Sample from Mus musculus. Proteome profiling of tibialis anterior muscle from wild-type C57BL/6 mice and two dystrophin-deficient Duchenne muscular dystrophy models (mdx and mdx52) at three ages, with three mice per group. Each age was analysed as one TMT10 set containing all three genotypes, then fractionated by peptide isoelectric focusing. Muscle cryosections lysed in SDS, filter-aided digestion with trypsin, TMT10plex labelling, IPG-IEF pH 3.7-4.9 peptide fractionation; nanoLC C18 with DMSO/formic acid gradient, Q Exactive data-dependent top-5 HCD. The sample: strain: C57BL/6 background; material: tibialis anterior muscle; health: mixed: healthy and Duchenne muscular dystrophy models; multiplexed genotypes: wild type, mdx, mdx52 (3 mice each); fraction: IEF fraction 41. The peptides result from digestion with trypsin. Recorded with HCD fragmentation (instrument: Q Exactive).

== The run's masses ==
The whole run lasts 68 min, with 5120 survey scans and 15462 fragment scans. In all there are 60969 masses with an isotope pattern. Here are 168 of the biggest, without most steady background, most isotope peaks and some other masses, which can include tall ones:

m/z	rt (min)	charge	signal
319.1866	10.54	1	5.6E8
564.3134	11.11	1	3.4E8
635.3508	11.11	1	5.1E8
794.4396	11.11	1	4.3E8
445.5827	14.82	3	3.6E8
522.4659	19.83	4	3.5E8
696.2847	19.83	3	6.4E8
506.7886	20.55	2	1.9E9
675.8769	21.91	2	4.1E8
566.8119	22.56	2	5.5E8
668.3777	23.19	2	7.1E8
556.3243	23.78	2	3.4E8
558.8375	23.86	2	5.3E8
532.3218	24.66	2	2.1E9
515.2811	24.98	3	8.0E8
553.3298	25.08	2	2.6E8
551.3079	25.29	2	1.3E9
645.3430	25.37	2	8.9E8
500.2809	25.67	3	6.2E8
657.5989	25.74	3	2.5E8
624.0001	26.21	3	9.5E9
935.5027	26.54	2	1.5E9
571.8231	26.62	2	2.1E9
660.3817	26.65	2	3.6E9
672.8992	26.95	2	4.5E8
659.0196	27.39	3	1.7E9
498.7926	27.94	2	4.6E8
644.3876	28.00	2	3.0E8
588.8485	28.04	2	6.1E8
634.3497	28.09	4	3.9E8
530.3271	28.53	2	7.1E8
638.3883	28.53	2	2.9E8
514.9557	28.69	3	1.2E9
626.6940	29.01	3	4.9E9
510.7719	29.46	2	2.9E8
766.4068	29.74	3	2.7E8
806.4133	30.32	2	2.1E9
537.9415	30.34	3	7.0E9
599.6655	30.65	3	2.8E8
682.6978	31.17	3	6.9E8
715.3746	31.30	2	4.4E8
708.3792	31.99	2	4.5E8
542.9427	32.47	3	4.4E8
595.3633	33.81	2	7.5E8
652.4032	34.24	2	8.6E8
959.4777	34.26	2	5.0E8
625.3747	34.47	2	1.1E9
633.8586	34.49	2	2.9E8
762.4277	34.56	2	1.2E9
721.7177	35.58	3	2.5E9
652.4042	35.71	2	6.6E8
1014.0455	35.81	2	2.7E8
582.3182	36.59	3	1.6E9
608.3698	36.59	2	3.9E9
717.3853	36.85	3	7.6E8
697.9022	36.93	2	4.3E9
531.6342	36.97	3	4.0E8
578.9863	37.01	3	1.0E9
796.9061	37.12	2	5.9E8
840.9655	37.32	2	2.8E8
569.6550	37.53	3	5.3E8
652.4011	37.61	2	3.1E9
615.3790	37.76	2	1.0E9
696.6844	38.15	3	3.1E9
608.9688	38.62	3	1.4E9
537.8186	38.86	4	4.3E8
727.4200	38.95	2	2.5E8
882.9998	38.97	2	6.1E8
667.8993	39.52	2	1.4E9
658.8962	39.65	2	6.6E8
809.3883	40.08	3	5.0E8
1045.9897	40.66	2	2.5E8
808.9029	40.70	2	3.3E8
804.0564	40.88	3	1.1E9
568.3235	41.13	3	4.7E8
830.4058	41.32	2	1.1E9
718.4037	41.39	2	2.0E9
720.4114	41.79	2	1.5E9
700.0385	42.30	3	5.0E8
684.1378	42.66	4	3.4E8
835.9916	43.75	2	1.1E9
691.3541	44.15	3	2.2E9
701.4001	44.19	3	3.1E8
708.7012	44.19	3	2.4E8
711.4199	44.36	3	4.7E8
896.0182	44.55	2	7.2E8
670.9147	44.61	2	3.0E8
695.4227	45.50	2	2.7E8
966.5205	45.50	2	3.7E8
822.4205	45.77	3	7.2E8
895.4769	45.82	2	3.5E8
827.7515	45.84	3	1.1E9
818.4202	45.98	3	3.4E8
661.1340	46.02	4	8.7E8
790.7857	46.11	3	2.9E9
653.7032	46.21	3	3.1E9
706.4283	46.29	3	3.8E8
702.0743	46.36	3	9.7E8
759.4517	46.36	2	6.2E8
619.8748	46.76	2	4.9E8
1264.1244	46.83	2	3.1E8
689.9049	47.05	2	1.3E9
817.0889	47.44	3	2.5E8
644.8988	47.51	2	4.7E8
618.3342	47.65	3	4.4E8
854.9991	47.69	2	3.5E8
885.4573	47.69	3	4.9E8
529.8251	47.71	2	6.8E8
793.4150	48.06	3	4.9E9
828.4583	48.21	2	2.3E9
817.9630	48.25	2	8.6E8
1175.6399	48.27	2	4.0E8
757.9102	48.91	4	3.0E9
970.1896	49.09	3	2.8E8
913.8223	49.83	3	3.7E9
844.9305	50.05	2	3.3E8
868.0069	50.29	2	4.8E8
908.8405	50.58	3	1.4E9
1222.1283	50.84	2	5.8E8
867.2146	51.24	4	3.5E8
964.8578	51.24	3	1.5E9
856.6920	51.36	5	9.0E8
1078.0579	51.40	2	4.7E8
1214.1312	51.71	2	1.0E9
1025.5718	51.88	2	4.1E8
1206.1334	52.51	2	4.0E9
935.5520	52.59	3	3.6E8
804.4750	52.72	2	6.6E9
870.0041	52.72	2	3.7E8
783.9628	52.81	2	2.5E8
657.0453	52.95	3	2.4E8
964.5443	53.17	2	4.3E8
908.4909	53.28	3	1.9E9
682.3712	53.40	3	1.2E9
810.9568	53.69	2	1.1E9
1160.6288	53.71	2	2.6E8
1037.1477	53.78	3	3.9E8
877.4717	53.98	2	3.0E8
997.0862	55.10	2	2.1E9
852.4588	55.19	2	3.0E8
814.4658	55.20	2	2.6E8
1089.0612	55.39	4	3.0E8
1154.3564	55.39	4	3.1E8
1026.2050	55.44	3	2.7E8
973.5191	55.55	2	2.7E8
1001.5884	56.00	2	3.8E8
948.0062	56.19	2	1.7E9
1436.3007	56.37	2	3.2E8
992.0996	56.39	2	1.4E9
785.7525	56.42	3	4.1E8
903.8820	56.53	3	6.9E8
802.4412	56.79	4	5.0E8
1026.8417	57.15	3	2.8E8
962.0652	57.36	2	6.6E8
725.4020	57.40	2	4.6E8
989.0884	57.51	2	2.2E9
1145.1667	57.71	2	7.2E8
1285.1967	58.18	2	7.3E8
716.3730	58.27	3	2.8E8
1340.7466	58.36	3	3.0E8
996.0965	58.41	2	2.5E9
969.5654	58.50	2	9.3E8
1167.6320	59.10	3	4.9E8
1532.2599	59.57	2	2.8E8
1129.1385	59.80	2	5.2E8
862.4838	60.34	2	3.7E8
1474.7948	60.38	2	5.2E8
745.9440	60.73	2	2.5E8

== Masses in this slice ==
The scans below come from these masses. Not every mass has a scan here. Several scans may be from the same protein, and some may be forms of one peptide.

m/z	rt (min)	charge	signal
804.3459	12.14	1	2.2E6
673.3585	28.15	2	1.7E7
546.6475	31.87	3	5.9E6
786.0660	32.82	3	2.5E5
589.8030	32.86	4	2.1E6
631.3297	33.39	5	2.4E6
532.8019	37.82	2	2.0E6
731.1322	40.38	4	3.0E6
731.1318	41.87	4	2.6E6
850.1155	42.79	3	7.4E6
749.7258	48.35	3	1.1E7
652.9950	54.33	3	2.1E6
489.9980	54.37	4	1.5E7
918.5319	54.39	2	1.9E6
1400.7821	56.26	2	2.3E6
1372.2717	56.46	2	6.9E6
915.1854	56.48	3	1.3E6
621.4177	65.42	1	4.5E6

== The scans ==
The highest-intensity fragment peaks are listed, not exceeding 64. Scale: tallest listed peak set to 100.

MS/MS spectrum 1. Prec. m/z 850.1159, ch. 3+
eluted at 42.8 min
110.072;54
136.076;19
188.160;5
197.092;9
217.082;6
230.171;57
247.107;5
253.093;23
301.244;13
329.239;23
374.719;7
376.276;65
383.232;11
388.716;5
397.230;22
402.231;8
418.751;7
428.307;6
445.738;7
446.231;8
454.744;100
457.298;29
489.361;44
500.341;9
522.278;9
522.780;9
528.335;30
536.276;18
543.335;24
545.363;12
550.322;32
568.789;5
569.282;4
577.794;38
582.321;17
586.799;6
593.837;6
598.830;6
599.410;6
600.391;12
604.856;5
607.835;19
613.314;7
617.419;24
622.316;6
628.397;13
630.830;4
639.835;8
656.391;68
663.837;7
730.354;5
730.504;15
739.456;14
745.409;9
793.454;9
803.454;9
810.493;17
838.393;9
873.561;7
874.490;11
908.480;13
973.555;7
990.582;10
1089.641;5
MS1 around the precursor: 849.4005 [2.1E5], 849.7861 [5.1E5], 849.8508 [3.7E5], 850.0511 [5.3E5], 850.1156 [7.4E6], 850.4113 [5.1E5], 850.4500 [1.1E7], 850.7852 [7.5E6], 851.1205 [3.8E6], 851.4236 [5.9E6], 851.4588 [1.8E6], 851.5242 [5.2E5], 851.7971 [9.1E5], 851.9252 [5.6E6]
Likeliest peptide: (tmt)-VQAQHDYTATDTDE(me)LQLK(tmt), 90%
Protein: Myc box-dependent-interacting protein 1 (Bin1, O08539)
Identified fragments:
110.072  immonium H
136.076  immonium Y
217.082  internal TD
230.171  whole tag
253.093  internal HD
301.244  a1
329.239  b1
376.276  y1
388.716  b5-NH3++
397.230  b5++
445.738  b6-H2O++
446.231  b6-NH3++
454.744  b6++
457.298  b2
489.361  y2
500.341  a3
528.335  b3
536.276  b7++
577.794  b8-H2O++
586.799  b8++
599.410  y3-H2O
600.391  y3-NH3
613.314  b9-H2O++
617.419  y3
622.316  b9++
628.397  a4
656.391  b4
663.837  b10-H2O++
730.354  b11++
730.504  y4
793.454  b5
838.393  b13++
873.561  y5
908.480  b6
1089.641  y7

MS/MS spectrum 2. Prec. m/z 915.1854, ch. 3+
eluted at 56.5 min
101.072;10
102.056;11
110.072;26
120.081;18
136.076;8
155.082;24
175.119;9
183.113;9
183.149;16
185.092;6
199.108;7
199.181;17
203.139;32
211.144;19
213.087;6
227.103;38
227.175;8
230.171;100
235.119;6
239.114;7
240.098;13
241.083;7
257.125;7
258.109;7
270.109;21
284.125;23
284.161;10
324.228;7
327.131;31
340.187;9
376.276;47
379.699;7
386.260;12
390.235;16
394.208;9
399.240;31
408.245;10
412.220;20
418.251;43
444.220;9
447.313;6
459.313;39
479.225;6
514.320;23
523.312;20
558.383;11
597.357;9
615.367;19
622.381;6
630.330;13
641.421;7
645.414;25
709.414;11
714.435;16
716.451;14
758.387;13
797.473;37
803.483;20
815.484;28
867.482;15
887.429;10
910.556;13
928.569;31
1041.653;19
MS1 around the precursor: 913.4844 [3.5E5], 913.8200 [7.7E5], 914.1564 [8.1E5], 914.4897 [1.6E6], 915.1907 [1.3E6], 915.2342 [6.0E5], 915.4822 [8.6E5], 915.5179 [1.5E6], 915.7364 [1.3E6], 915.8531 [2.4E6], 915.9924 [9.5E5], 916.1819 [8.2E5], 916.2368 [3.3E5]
Likeliest peptide: (tmt)-GVQTVTLIPGDGIGPEISASVM(ox)K(tmt), 99%
Protein: Isocitrate dehydrogenase [NAD] subunit alpha, mitochondrial (Idh3a, Q9D6R2)
Identified fragments:
101.072  immonium Q
102.056  immonium E
230.171  whole tag
270.109  internal PGD
284.125  internal GPE
324.228  internal LIP
327.131  internal PGDG
340.187  internal PEI
376.276  y1
386.260  b2
459.313  y2-CH4SO
514.320  b3
523.312  y2
558.383  y3-CH4SO
597.357  b4-H2O
615.367  b4
622.381  y3
645.414  y4-CH4SO
709.414  y4
714.435  b5
716.451  y5-CH4SO
797.473  b6-H2O
803.483  y6-CH4SO
815.484  b6
867.482  y6
910.556  b7-H2O
928.569  b7
1041.653  b8

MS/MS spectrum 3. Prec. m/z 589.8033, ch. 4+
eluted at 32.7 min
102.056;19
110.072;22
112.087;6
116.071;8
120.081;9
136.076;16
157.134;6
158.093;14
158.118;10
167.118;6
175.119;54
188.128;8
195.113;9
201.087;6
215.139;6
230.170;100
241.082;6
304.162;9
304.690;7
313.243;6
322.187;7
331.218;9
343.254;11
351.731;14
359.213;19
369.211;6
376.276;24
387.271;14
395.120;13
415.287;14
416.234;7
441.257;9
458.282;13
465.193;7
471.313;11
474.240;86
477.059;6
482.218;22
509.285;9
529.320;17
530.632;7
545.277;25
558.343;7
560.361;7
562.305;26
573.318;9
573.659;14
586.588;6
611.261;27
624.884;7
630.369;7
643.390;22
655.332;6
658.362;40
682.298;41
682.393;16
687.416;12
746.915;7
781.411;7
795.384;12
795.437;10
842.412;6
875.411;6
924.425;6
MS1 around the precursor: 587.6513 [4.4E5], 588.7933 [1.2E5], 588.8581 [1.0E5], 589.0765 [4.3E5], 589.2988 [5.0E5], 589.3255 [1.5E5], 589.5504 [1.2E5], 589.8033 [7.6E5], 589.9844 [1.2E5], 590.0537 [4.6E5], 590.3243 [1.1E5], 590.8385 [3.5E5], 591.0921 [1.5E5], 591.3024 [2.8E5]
Likeliest peptide: EDAK(tmt)GK(tmt)SEEELAEC(cam)FR, 99%
Protein: Troponin C, skeletal muscle (Tnnc2, P20801)
Identified fragments:
102.056  a1
112.087  immonium R-NH3
120.081  immonium F
158.093  y1-NH3
175.119  y1
230.170  whole tag
322.187  y2
465.193  y3-NH3
482.218  y3
611.261  y4
682.298  y5
781.411  b10++
795.384  y6
842.412  y12++
924.425  y7

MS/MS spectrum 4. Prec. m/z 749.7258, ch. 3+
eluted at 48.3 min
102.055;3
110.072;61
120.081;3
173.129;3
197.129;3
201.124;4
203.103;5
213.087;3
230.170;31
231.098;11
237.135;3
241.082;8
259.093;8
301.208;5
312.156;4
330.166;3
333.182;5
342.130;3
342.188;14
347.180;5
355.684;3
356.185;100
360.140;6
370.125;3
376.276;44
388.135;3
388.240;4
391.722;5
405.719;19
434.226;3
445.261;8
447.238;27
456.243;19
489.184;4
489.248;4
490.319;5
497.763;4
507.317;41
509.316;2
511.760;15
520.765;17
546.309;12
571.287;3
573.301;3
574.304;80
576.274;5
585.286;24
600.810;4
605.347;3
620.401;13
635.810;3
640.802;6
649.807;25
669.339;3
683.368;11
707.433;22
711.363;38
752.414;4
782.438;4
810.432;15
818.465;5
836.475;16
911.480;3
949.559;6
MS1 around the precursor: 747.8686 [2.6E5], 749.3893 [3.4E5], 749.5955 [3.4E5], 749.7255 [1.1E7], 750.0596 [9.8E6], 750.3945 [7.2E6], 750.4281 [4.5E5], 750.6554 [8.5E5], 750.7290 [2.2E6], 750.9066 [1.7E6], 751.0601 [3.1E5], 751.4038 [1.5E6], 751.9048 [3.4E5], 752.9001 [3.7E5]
Likeliest peptide: (tmt)-ASGEHVTEEEIESLMK(tmt), 99%
Protein: Troponin C, skeletal muscle (Tnnc2, P20801)
Identified fragments:
102.055  immonium E
110.072  immonium H
173.129  internal VT-CO
201.124  internal VT
203.103  internal TE-CO
213.087  internal TE-H2O
230.170  whole tag
231.098  internal TE
237.135  internal HV
241.082  internal EE-H2O
259.093  internal EE
301.208  b1
312.156  internal VTE-H2O
330.166  internal VTE
342.130  internal TEE-H2O
347.180  b5-H2O++
356.185  b5++
360.140  internal TEE
370.125  internal EEE-H2O
376.276  y1
388.135  internal EEE
388.240  b2
405.719  b6++
445.261  b3
447.238  b7-H2O++
456.243  b7++
489.184  internal TEEE
507.317  y2
511.760  b8-H2O++
520.765  b8++
546.309  a4
574.304  b4
585.286  b9++
620.401  y3
640.802  b10-H2O++
649.807  b10++
683.368  a5
707.433  y4
711.363  b5
782.438  a6
810.432  b6
818.465  y5-H2O
836.475  y5
911.480  b7
949.559  y6

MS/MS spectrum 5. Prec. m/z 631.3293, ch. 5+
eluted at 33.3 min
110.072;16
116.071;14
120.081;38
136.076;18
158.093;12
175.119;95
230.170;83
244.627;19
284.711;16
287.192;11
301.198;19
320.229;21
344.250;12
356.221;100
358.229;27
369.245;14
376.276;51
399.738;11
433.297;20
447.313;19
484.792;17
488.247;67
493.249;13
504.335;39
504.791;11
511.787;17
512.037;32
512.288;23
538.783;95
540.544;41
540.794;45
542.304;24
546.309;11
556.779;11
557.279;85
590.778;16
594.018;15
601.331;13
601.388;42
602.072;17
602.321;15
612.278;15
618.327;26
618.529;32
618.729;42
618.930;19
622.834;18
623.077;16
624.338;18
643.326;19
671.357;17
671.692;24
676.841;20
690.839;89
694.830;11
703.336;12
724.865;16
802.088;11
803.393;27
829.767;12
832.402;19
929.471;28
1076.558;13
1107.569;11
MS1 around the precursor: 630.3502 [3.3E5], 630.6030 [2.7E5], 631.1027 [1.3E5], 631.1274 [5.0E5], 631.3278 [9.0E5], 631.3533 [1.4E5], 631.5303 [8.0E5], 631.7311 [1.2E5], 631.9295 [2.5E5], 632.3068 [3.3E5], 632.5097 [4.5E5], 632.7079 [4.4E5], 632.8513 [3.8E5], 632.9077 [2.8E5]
Likeliest peptide: (tmt)-RPIDSYDLPK(tmt)REDDTSGM(ox)LPTDR isolated at M+1, 75%; (tmt)-RPIDSYDLP(ox)K(tmt)REDDTSGMLPTDR isolated at M+1, 10%
Protein: LIM domain only 7 (Lmo7, A0AAQ4VMW3)
Identified fragments (top candidate):
136.076  immonium Y
158.093  y1-NH3
175.119  y1
230.170  whole tag
244.627  y4++
356.221  b4++
399.738  b5++
488.247  y4
538.783  b7++
601.331  y5
618.327  parent-CH4SO^5
618.529  parent-CH4SO^5 iso1
618.729  parent-CH4SO^5 iso2
618.930  parent-CH4SO^5 iso3
802.088  b17+++
929.471  y9-CH4SO
1076.558  b7

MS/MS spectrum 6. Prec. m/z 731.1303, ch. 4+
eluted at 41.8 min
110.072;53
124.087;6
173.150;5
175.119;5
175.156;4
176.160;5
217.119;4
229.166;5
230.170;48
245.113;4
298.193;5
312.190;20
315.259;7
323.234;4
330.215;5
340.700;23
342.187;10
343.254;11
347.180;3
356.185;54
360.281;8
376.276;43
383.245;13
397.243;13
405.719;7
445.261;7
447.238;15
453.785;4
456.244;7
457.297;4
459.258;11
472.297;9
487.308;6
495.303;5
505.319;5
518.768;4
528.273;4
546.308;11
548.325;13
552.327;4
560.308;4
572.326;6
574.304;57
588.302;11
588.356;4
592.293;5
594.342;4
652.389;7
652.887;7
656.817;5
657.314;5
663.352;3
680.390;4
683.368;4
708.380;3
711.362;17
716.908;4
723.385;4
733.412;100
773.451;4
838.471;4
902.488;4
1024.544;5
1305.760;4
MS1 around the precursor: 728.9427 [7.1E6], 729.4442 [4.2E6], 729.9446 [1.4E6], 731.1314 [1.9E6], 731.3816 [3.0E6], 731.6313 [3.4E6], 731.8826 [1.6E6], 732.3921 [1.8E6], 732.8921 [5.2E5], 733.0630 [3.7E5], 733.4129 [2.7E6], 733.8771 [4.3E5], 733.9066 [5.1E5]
Likeliest peptide: (tmt)-ASGEHVTE(me)EEIESLM(ox)K(tmt)DGDK(tmt), 45%; (tmt)-ASGEHVTEE(me)EIESLM(ox)K(tmt)DGDK(tmt), 40%; anything else, 15%
Protein: Troponin C, skeletal muscle (Tnnc2, P20801)
Identified fragments (top candidate):
110.072  immonium H
230.170  whole tag
347.180  b5-H2O++
356.185  b5++
376.276  y1
405.719  b6++
445.261  b3
447.238  b7-H2O++
456.244  b7++
518.768  b8-H2O++
546.308  a4
548.325  y3
574.304  b4
592.293  b9++
656.817  b10++
657.314  b10++ iso1
663.352  y4
683.368  a5
711.362  b5
733.412  internal LM(ox)K(tmt)D

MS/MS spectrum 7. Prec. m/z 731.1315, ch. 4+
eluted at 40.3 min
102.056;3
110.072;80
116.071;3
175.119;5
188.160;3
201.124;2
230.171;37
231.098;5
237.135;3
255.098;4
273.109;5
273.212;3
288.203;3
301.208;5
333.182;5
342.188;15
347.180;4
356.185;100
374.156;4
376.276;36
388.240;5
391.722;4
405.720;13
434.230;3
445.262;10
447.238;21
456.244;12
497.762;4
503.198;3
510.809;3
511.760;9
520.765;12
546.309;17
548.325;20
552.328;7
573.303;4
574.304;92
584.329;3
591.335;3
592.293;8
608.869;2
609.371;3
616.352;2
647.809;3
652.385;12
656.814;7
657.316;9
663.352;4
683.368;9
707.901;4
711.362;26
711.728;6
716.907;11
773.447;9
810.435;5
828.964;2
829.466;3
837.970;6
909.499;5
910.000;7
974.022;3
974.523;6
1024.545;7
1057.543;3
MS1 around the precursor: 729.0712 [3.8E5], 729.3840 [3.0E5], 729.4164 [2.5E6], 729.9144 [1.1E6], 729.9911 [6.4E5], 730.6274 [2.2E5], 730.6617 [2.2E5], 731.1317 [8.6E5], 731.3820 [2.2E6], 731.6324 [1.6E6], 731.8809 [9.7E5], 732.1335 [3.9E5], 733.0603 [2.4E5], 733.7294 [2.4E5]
Against scan 4, the neutral mass is about 674.34 Da heavier. The peaks in common include that scan's b4, b5, b5++, b6, b6++, b7++, b8++ and y1.
Likeliest peptide: (tmt)-ASGEHVTEE(me)EIESLM(ox)K(tmt)DGDK(tmt), 75%; (tmt)-ASGEHVTEEE(me)IESLM(ox)K(tmt)DGDK(tmt), 5%; (tmt)-ASGEHVTE(me)EEIESLM(ox)K(tmt)DGDK(tmt), 5%
Protein: Troponin C, skeletal muscle (Tnnc2, P20801)
Identified fragments (top candidate):
102.056  immonium E
110.072  immonium H
201.124  internal VT
230.171  whole tag
231.098  internal TE
237.135  internal HV
255.098  internal EE(me)-H2O
273.109  internal EE(me)
273.212  a1
301.208  b1
347.180  b5-H2O++
356.185  b5++
374.156  internal TEE(me)
376.276  y1
388.240  b2
405.720  b6++
445.262  b3
447.238  b7-H2O++
456.244  b7++
503.198  internal TEE(me)E
510.809  y5++
511.760  b8-H2O++
520.765  b8++
546.309  a4
548.325  y3
552.328  y6-CH4SO++
574.304  b4
584.329  y6++
592.293  b9++
647.809  b10-H2O++
656.814  b10++
657.316  b10++ iso1
663.352  y4
683.368  a5
711.362  b5
810.435  b6

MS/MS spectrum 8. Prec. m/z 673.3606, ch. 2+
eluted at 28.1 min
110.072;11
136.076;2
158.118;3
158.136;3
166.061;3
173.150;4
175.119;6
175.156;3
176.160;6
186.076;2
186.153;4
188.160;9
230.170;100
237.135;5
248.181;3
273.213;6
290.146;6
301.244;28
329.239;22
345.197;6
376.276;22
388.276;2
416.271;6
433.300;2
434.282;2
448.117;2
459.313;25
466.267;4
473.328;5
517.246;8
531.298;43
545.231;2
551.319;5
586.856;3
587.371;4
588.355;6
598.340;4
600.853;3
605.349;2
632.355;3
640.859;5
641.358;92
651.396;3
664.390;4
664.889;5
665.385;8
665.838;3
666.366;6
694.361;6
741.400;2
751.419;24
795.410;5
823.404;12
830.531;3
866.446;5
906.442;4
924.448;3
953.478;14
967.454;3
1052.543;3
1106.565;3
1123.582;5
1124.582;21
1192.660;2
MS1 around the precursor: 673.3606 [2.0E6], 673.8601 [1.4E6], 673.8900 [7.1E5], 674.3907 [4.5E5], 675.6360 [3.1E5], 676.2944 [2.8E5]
Likeliest peptide: (tmt)-VSDYEM(ox)K(tmt), 99%
Protein: Proliferating cell nuclear antigen (Pcna, P17918)
Identified fragments:
136.076  immonium Y
230.170  whole tag
301.244  a1
329.239  b1
376.276  y1
388.276  a2
416.271  b2
459.313  y2-CH4SO
531.298  b3
588.355  y3-CH4SO
641.358  parent-CH4SO++
666.366  a4
694.361  b4
751.419  y4-CH4SO
795.410  a5
823.404  b5
866.446  y5-CH4SO
906.442  b6-CH4SO
953.478  y6-CH4SO

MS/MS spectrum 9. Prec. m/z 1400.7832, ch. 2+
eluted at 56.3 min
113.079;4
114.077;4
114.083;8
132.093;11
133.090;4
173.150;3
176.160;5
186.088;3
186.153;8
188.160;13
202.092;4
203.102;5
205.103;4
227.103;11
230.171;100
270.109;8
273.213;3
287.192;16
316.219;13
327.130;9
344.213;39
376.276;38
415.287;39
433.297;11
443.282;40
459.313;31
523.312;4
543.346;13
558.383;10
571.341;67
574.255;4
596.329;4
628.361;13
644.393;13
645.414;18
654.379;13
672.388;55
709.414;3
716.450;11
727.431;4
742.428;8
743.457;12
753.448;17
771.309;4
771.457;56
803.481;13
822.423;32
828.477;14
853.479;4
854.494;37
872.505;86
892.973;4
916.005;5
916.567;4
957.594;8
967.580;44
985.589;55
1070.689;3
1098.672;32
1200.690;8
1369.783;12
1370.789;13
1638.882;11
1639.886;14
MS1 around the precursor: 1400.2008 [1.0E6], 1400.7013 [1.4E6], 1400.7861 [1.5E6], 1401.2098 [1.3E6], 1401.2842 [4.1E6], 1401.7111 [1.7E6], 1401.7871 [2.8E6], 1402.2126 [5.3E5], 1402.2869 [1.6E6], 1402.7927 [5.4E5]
Against scan 2, the neutral mass is about 57.02 Da heavier. Shared peaks include scan 2's y1, y2 and y4. Shifted by that mass: that scan's b2 to 443.282 (b3 here), b3 to 571.341 (b4 here), b4 to 672.388 (b5 here), b5 to 771.457 (b6 here), b6 to 872.505 (b7 here).
Likeliest peptide: (tmt)-GGVQTVTLIPGDGIGPEISASVM(ox)K(tmt), 98%
Protein: Isocitrate dehydrogenase [NAD] subunit alpha, mitochondrial (Idh3a, Q9D6R2)
Identified fragments:
227.103  internal PE
230.171  whole tag
270.109  internal PGD
287.192  b1
316.219  a2
327.130  internal PGDG
344.213  b2
376.276  y1
415.287  a3
443.282  b3
459.313  y2-CH4SO
523.312  y2
543.346  a4
558.383  y3-CH4SO
571.341  b4
644.393  a5
645.414  y4-CH4SO
654.379  b5-H2O
672.388  b5
709.414  y4
716.450  y5-CH4SO
743.457  a6
753.448  b6-H2O
771.457  b6
803.481  y6-CH4SO
854.494  b7-H2O
872.505  b7
916.567  y7-CH4SO
957.594  a8
967.580  b8-H2O
985.589  b8
1098.672  b9
1369.783  y12-CH4SO
1370.789  y12-CH4SO iso1
1638.882  y15-CH4SO
1639.886  y15-CH4SO iso1

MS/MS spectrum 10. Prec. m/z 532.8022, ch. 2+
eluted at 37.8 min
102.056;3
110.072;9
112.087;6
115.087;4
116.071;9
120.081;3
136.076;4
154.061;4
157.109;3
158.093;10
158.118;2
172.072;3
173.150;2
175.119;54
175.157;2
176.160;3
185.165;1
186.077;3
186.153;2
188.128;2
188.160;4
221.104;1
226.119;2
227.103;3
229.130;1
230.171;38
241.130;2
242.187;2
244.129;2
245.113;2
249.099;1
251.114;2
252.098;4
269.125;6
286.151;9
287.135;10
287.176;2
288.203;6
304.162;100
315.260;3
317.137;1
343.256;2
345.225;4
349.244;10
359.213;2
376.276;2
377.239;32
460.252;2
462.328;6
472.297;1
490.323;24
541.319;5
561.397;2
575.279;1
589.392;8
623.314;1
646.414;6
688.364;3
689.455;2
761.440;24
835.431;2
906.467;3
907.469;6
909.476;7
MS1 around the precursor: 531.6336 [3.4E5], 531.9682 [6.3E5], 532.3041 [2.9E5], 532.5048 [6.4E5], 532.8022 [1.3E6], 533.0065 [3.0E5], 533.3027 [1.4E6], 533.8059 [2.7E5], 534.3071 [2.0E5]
Likeliest peptide: (tmt)-FIVGDER, 98%
Protein: Bone morphogenetic protein receptor type-2 (Bmpr2, O35607)
Identified fragments:
102.056  immonium E
112.087  immonium R-NH3
120.081  immonium F
157.109  y1-H2O
158.093  y1-NH3
175.119  y1
230.171  whole tag
286.151  y2-H2O
287.135  y2-NH3
304.162  y2
349.244  a1
377.239  b1
462.328  a2
490.323  b2
561.397  a3
575.279  y5
589.392  b3
646.414  b4
688.364  y6
761.440  b5

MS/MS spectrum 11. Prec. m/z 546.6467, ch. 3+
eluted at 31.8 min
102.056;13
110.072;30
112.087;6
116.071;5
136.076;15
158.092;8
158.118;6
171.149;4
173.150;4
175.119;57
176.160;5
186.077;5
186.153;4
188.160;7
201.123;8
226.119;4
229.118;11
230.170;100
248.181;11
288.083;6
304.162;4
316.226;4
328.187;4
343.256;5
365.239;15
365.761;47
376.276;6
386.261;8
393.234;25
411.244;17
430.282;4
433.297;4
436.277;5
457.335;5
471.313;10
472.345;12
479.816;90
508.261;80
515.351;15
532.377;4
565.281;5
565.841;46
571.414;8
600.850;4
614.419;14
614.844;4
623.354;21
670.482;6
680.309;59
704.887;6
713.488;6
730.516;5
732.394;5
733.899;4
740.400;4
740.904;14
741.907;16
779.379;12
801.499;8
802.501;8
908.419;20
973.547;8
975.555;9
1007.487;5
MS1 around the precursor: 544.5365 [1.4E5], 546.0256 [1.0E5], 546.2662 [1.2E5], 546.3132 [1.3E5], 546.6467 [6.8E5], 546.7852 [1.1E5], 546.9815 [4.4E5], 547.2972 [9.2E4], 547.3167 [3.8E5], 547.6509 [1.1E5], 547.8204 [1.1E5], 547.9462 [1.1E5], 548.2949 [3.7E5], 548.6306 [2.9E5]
Likeliest peptide: (tmt)-YN(deam)GDVEVVK(tmt)R, 99%
Protein: LIM domain only 7 (Lmo7, A0AAQ4VMW3)
Identified fragments:
102.056  immonium E
112.087  immonium R-NH3
136.076  immonium Y
158.092  y1-NH3
175.119  y1
201.123  internal VE-CO
229.118  internal VE
230.170  whole tag
288.083  internal N(deam)GD
316.226  y3++
328.187  internal VEV
365.239  a1
365.761  y4++
393.234  b1
430.282  y5++
457.335  internal VK(tmt)
479.816  y6++
508.261  b2
515.351  y2-NH3
532.377  y2
565.281  b3
565.841  y8++
614.419  y3-NH3
614.844  y9-NH3++
623.354  y9++
680.309  b4
713.488  y4-NH3
730.516  y4
779.379  b5
908.419  b6
1007.487  b7

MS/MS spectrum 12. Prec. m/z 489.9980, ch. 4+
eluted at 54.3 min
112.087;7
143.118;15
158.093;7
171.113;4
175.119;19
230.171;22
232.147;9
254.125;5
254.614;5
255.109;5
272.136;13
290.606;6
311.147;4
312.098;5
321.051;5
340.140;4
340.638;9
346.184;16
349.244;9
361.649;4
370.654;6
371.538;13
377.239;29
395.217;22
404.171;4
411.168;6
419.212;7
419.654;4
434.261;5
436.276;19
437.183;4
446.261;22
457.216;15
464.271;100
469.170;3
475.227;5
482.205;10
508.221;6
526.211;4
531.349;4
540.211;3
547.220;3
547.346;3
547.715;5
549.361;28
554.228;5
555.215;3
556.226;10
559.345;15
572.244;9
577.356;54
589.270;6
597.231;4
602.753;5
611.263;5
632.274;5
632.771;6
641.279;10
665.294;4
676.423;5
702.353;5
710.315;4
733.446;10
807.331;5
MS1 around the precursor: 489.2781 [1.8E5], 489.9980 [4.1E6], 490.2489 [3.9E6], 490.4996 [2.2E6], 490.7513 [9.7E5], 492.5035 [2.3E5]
Likeliest peptide: (tmt)-FSLVGIAGQDLNEGNR with a calcium ion in place of two protons (+37.947 Da); the site is not settled, 90%
Protein: Plastin-2 (Lcp1, Q61233)
Identified fragments:
112.087  immonium R-NH3
143.118  internal GI-CO
158.093  y1-NH3
171.113  internal GI
175.119  y1
230.171  whole tag
272.136  y2-NH3
346.184  y3
349.244  a1
377.239  b1
419.654  y7-NH3++
436.276  a2
446.261  b2-H2O
457.216  y4-H2O
464.271  b2
475.227  y4
547.220  y10-H2O++
547.715  y10-NH3++
549.361  a3
556.226  y10++
559.345  b3-H2O
572.244  y5-NH3
577.356  b3
589.270  y5
632.274  y12-H2O++
632.771  y12-NH3++
641.279  y12++
676.423  b4
702.353  y6
733.446  b5

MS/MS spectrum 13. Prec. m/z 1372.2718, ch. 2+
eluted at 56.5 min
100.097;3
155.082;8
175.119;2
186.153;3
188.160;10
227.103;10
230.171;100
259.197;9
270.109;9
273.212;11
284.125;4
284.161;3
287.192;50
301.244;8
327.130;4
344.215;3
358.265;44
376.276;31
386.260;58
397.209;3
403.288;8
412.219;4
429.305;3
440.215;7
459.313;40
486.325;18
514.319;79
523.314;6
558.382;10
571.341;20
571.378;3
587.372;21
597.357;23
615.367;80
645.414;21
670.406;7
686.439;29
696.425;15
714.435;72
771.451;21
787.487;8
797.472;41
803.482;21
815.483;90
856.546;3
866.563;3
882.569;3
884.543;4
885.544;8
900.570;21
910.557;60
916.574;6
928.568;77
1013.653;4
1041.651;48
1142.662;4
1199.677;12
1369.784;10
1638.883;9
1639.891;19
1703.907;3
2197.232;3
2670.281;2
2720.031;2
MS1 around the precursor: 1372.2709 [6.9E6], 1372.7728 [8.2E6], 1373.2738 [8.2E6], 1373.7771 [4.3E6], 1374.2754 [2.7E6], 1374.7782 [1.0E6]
The same neutral mass as scan 2, in a different charge state and at about the same time. Shared peaks include scan 2's b3, b4, b5, b6, b7, b8, y1 and y2.
Likeliest peptide: (tmt)-GVQTVTLIPGDGIGPEISASVM(ox)K(tmt), 90%
Protein: Isocitrate dehydrogenase [NAD] subunit alpha, mitochondrial (Idh3a, Q9D6R2)
Identified fragments:
155.082  internal PG
227.103  internal PE
230.171  whole tag
259.197  a1
270.109  internal PGD
284.125  internal GPE
287.192  b1
327.130  internal PGDG
358.265  a2
376.276  y1
386.260  b2
397.209  internal IGPE
440.215  internal PGDGI
459.313  y2-CH4SO
486.325  a3
514.319  b3
523.314  y2
558.382  y3-CH4SO
587.372  a4
597.357  b4-H2O
615.367  b4
645.414  y4-CH4SO
686.439  a5
696.425  b5-H2O
714.435  b5
787.487  a6
797.472  b6-H2O
803.482  y6-CH4SO
815.483  b6
900.570  a7
910.557  b7-H2O
916.574  y7-CH4SO
928.568  b7
1013.653  a8
1041.651  b8
1142.662  y9-CH4SO
1199.677  y10-CH4SO
1369.784  y12-CH4SO
1638.883  y15-CH4SO

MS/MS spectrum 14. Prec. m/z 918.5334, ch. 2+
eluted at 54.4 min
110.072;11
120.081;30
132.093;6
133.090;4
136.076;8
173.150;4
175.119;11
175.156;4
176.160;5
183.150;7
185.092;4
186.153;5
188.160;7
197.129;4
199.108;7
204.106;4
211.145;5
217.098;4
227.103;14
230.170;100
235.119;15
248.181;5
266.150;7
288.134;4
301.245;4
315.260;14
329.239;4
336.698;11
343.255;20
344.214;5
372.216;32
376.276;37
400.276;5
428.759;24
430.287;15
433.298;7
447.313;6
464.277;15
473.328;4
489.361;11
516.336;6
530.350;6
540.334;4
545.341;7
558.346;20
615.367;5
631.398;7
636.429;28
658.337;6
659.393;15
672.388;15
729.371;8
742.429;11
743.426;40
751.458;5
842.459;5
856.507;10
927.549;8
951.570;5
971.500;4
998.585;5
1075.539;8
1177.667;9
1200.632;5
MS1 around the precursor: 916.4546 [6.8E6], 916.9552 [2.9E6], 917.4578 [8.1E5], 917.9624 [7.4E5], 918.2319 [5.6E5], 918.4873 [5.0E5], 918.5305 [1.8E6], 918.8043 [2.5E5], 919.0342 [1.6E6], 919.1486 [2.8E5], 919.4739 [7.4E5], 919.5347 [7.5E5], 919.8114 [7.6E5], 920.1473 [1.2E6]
Likeliest peptide: (tmt)-LSQTPESLDFLK(tmt), 99%
Protein: Unconventional myosin-Ie (Myo1e, E9Q634)
Identified fragments:
120.081  immonium F
230.170  whole tag
315.260  a1
343.255  b1
376.276  y1
430.287  b2
489.361  y2
530.350  a3
540.334  b3-H2O
558.346  b3
631.398  a4
636.429  y3
659.393  b4
751.458  y4
951.570  y6
1177.667  y8
1200.632  b9

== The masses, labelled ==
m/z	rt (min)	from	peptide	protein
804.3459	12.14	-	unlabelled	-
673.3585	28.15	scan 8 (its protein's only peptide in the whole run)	(tmt)-VSDYEM(ox)K(tmt)	Pcna (rests on one peptide)
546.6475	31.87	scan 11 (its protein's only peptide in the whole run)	(tmt)-YN(deam)GDVEVVK(tmt)R	Lmo7 (rests on one peptide)
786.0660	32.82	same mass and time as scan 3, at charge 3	EDAK(tmt)GK(tmt)SEEELAEC(cam)FR	Tnnc2
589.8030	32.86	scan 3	EDAK(tmt)GK(tmt)SEEELAEC(cam)FR	Tnnc2
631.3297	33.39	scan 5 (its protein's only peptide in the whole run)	(tmt)-RPIDSYDLPK(tmt)REDDTSGM(ox)LPTDR isolated at M+1 (site uncertain)	Lmo7 (rests on one peptide)
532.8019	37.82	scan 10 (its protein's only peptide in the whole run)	(tmt)-FIVGDER	Bmpr2 (rests on one peptide)
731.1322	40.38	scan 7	(tmt)-ASGEHVTEE(me)EIESLM(ox)K(tmt)DGDK(tmt) (site uncertain)	Tnnc2
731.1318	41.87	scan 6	(tmt)-ASGEHVTE(me)EEIESLM(ox)K(tmt)DGDK(tmt) (site uncertain)	Tnnc2
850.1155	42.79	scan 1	(tmt)-VQAQHDYTATDTDE(me)LQLK(tmt)	Bin1
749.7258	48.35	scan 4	(tmt)-ASGEHVTEEEIESLMK(tmt)	Tnnc2
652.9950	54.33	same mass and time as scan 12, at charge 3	(tmt)-FSLVGIAGQDLNEGNR plus a calcium ion in place of two protons (+37.947 Da), site not determined	Lcp1
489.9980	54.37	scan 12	(tmt)-FSLVGIAGQDLNEGNR with a calcium ion in place of two protons (+37.947 Da) (unlocalised)	Lcp1
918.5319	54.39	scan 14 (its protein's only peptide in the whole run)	(tmt)-LSQTPESLDFLK(tmt)	Myo1e (rests on one peptide)
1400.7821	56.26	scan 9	(tmt)-GGVQTVTLIPGDGIGPEISASVM(ox)K(tmt)	Idh3a
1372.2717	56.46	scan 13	(tmt)-GVQTVTLIPGDGIGPEISASVM(ox)K(tmt)	Idh3a
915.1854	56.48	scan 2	(tmt)-GVQTVTLIPGDGIGPEISASVM(ox)K(tmt)	Idh3a
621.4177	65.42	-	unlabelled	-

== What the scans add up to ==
- Scans 2, 9 and 13: 2 peptides of Isocitrate dehydrogenase [NAD] subunit alpha, mitochondrial (Idh3a, Q9D6R2). These scans cover residues 29-52 of its 366 residues.
- Scans 3, 4, 6 and 7: 3 peptides of Troponin C, skeletal muscle (Tnnc2, P20801). These scans cover residues 86-101 and 122-141 of its 160 residues.
- Scans 5 and 11: 2 peptides of LIM domain only 7 (Lmo7, A0AAQ4VMW3). These scans cover residues 934-943 and 1433-1455 of its 1713 residues.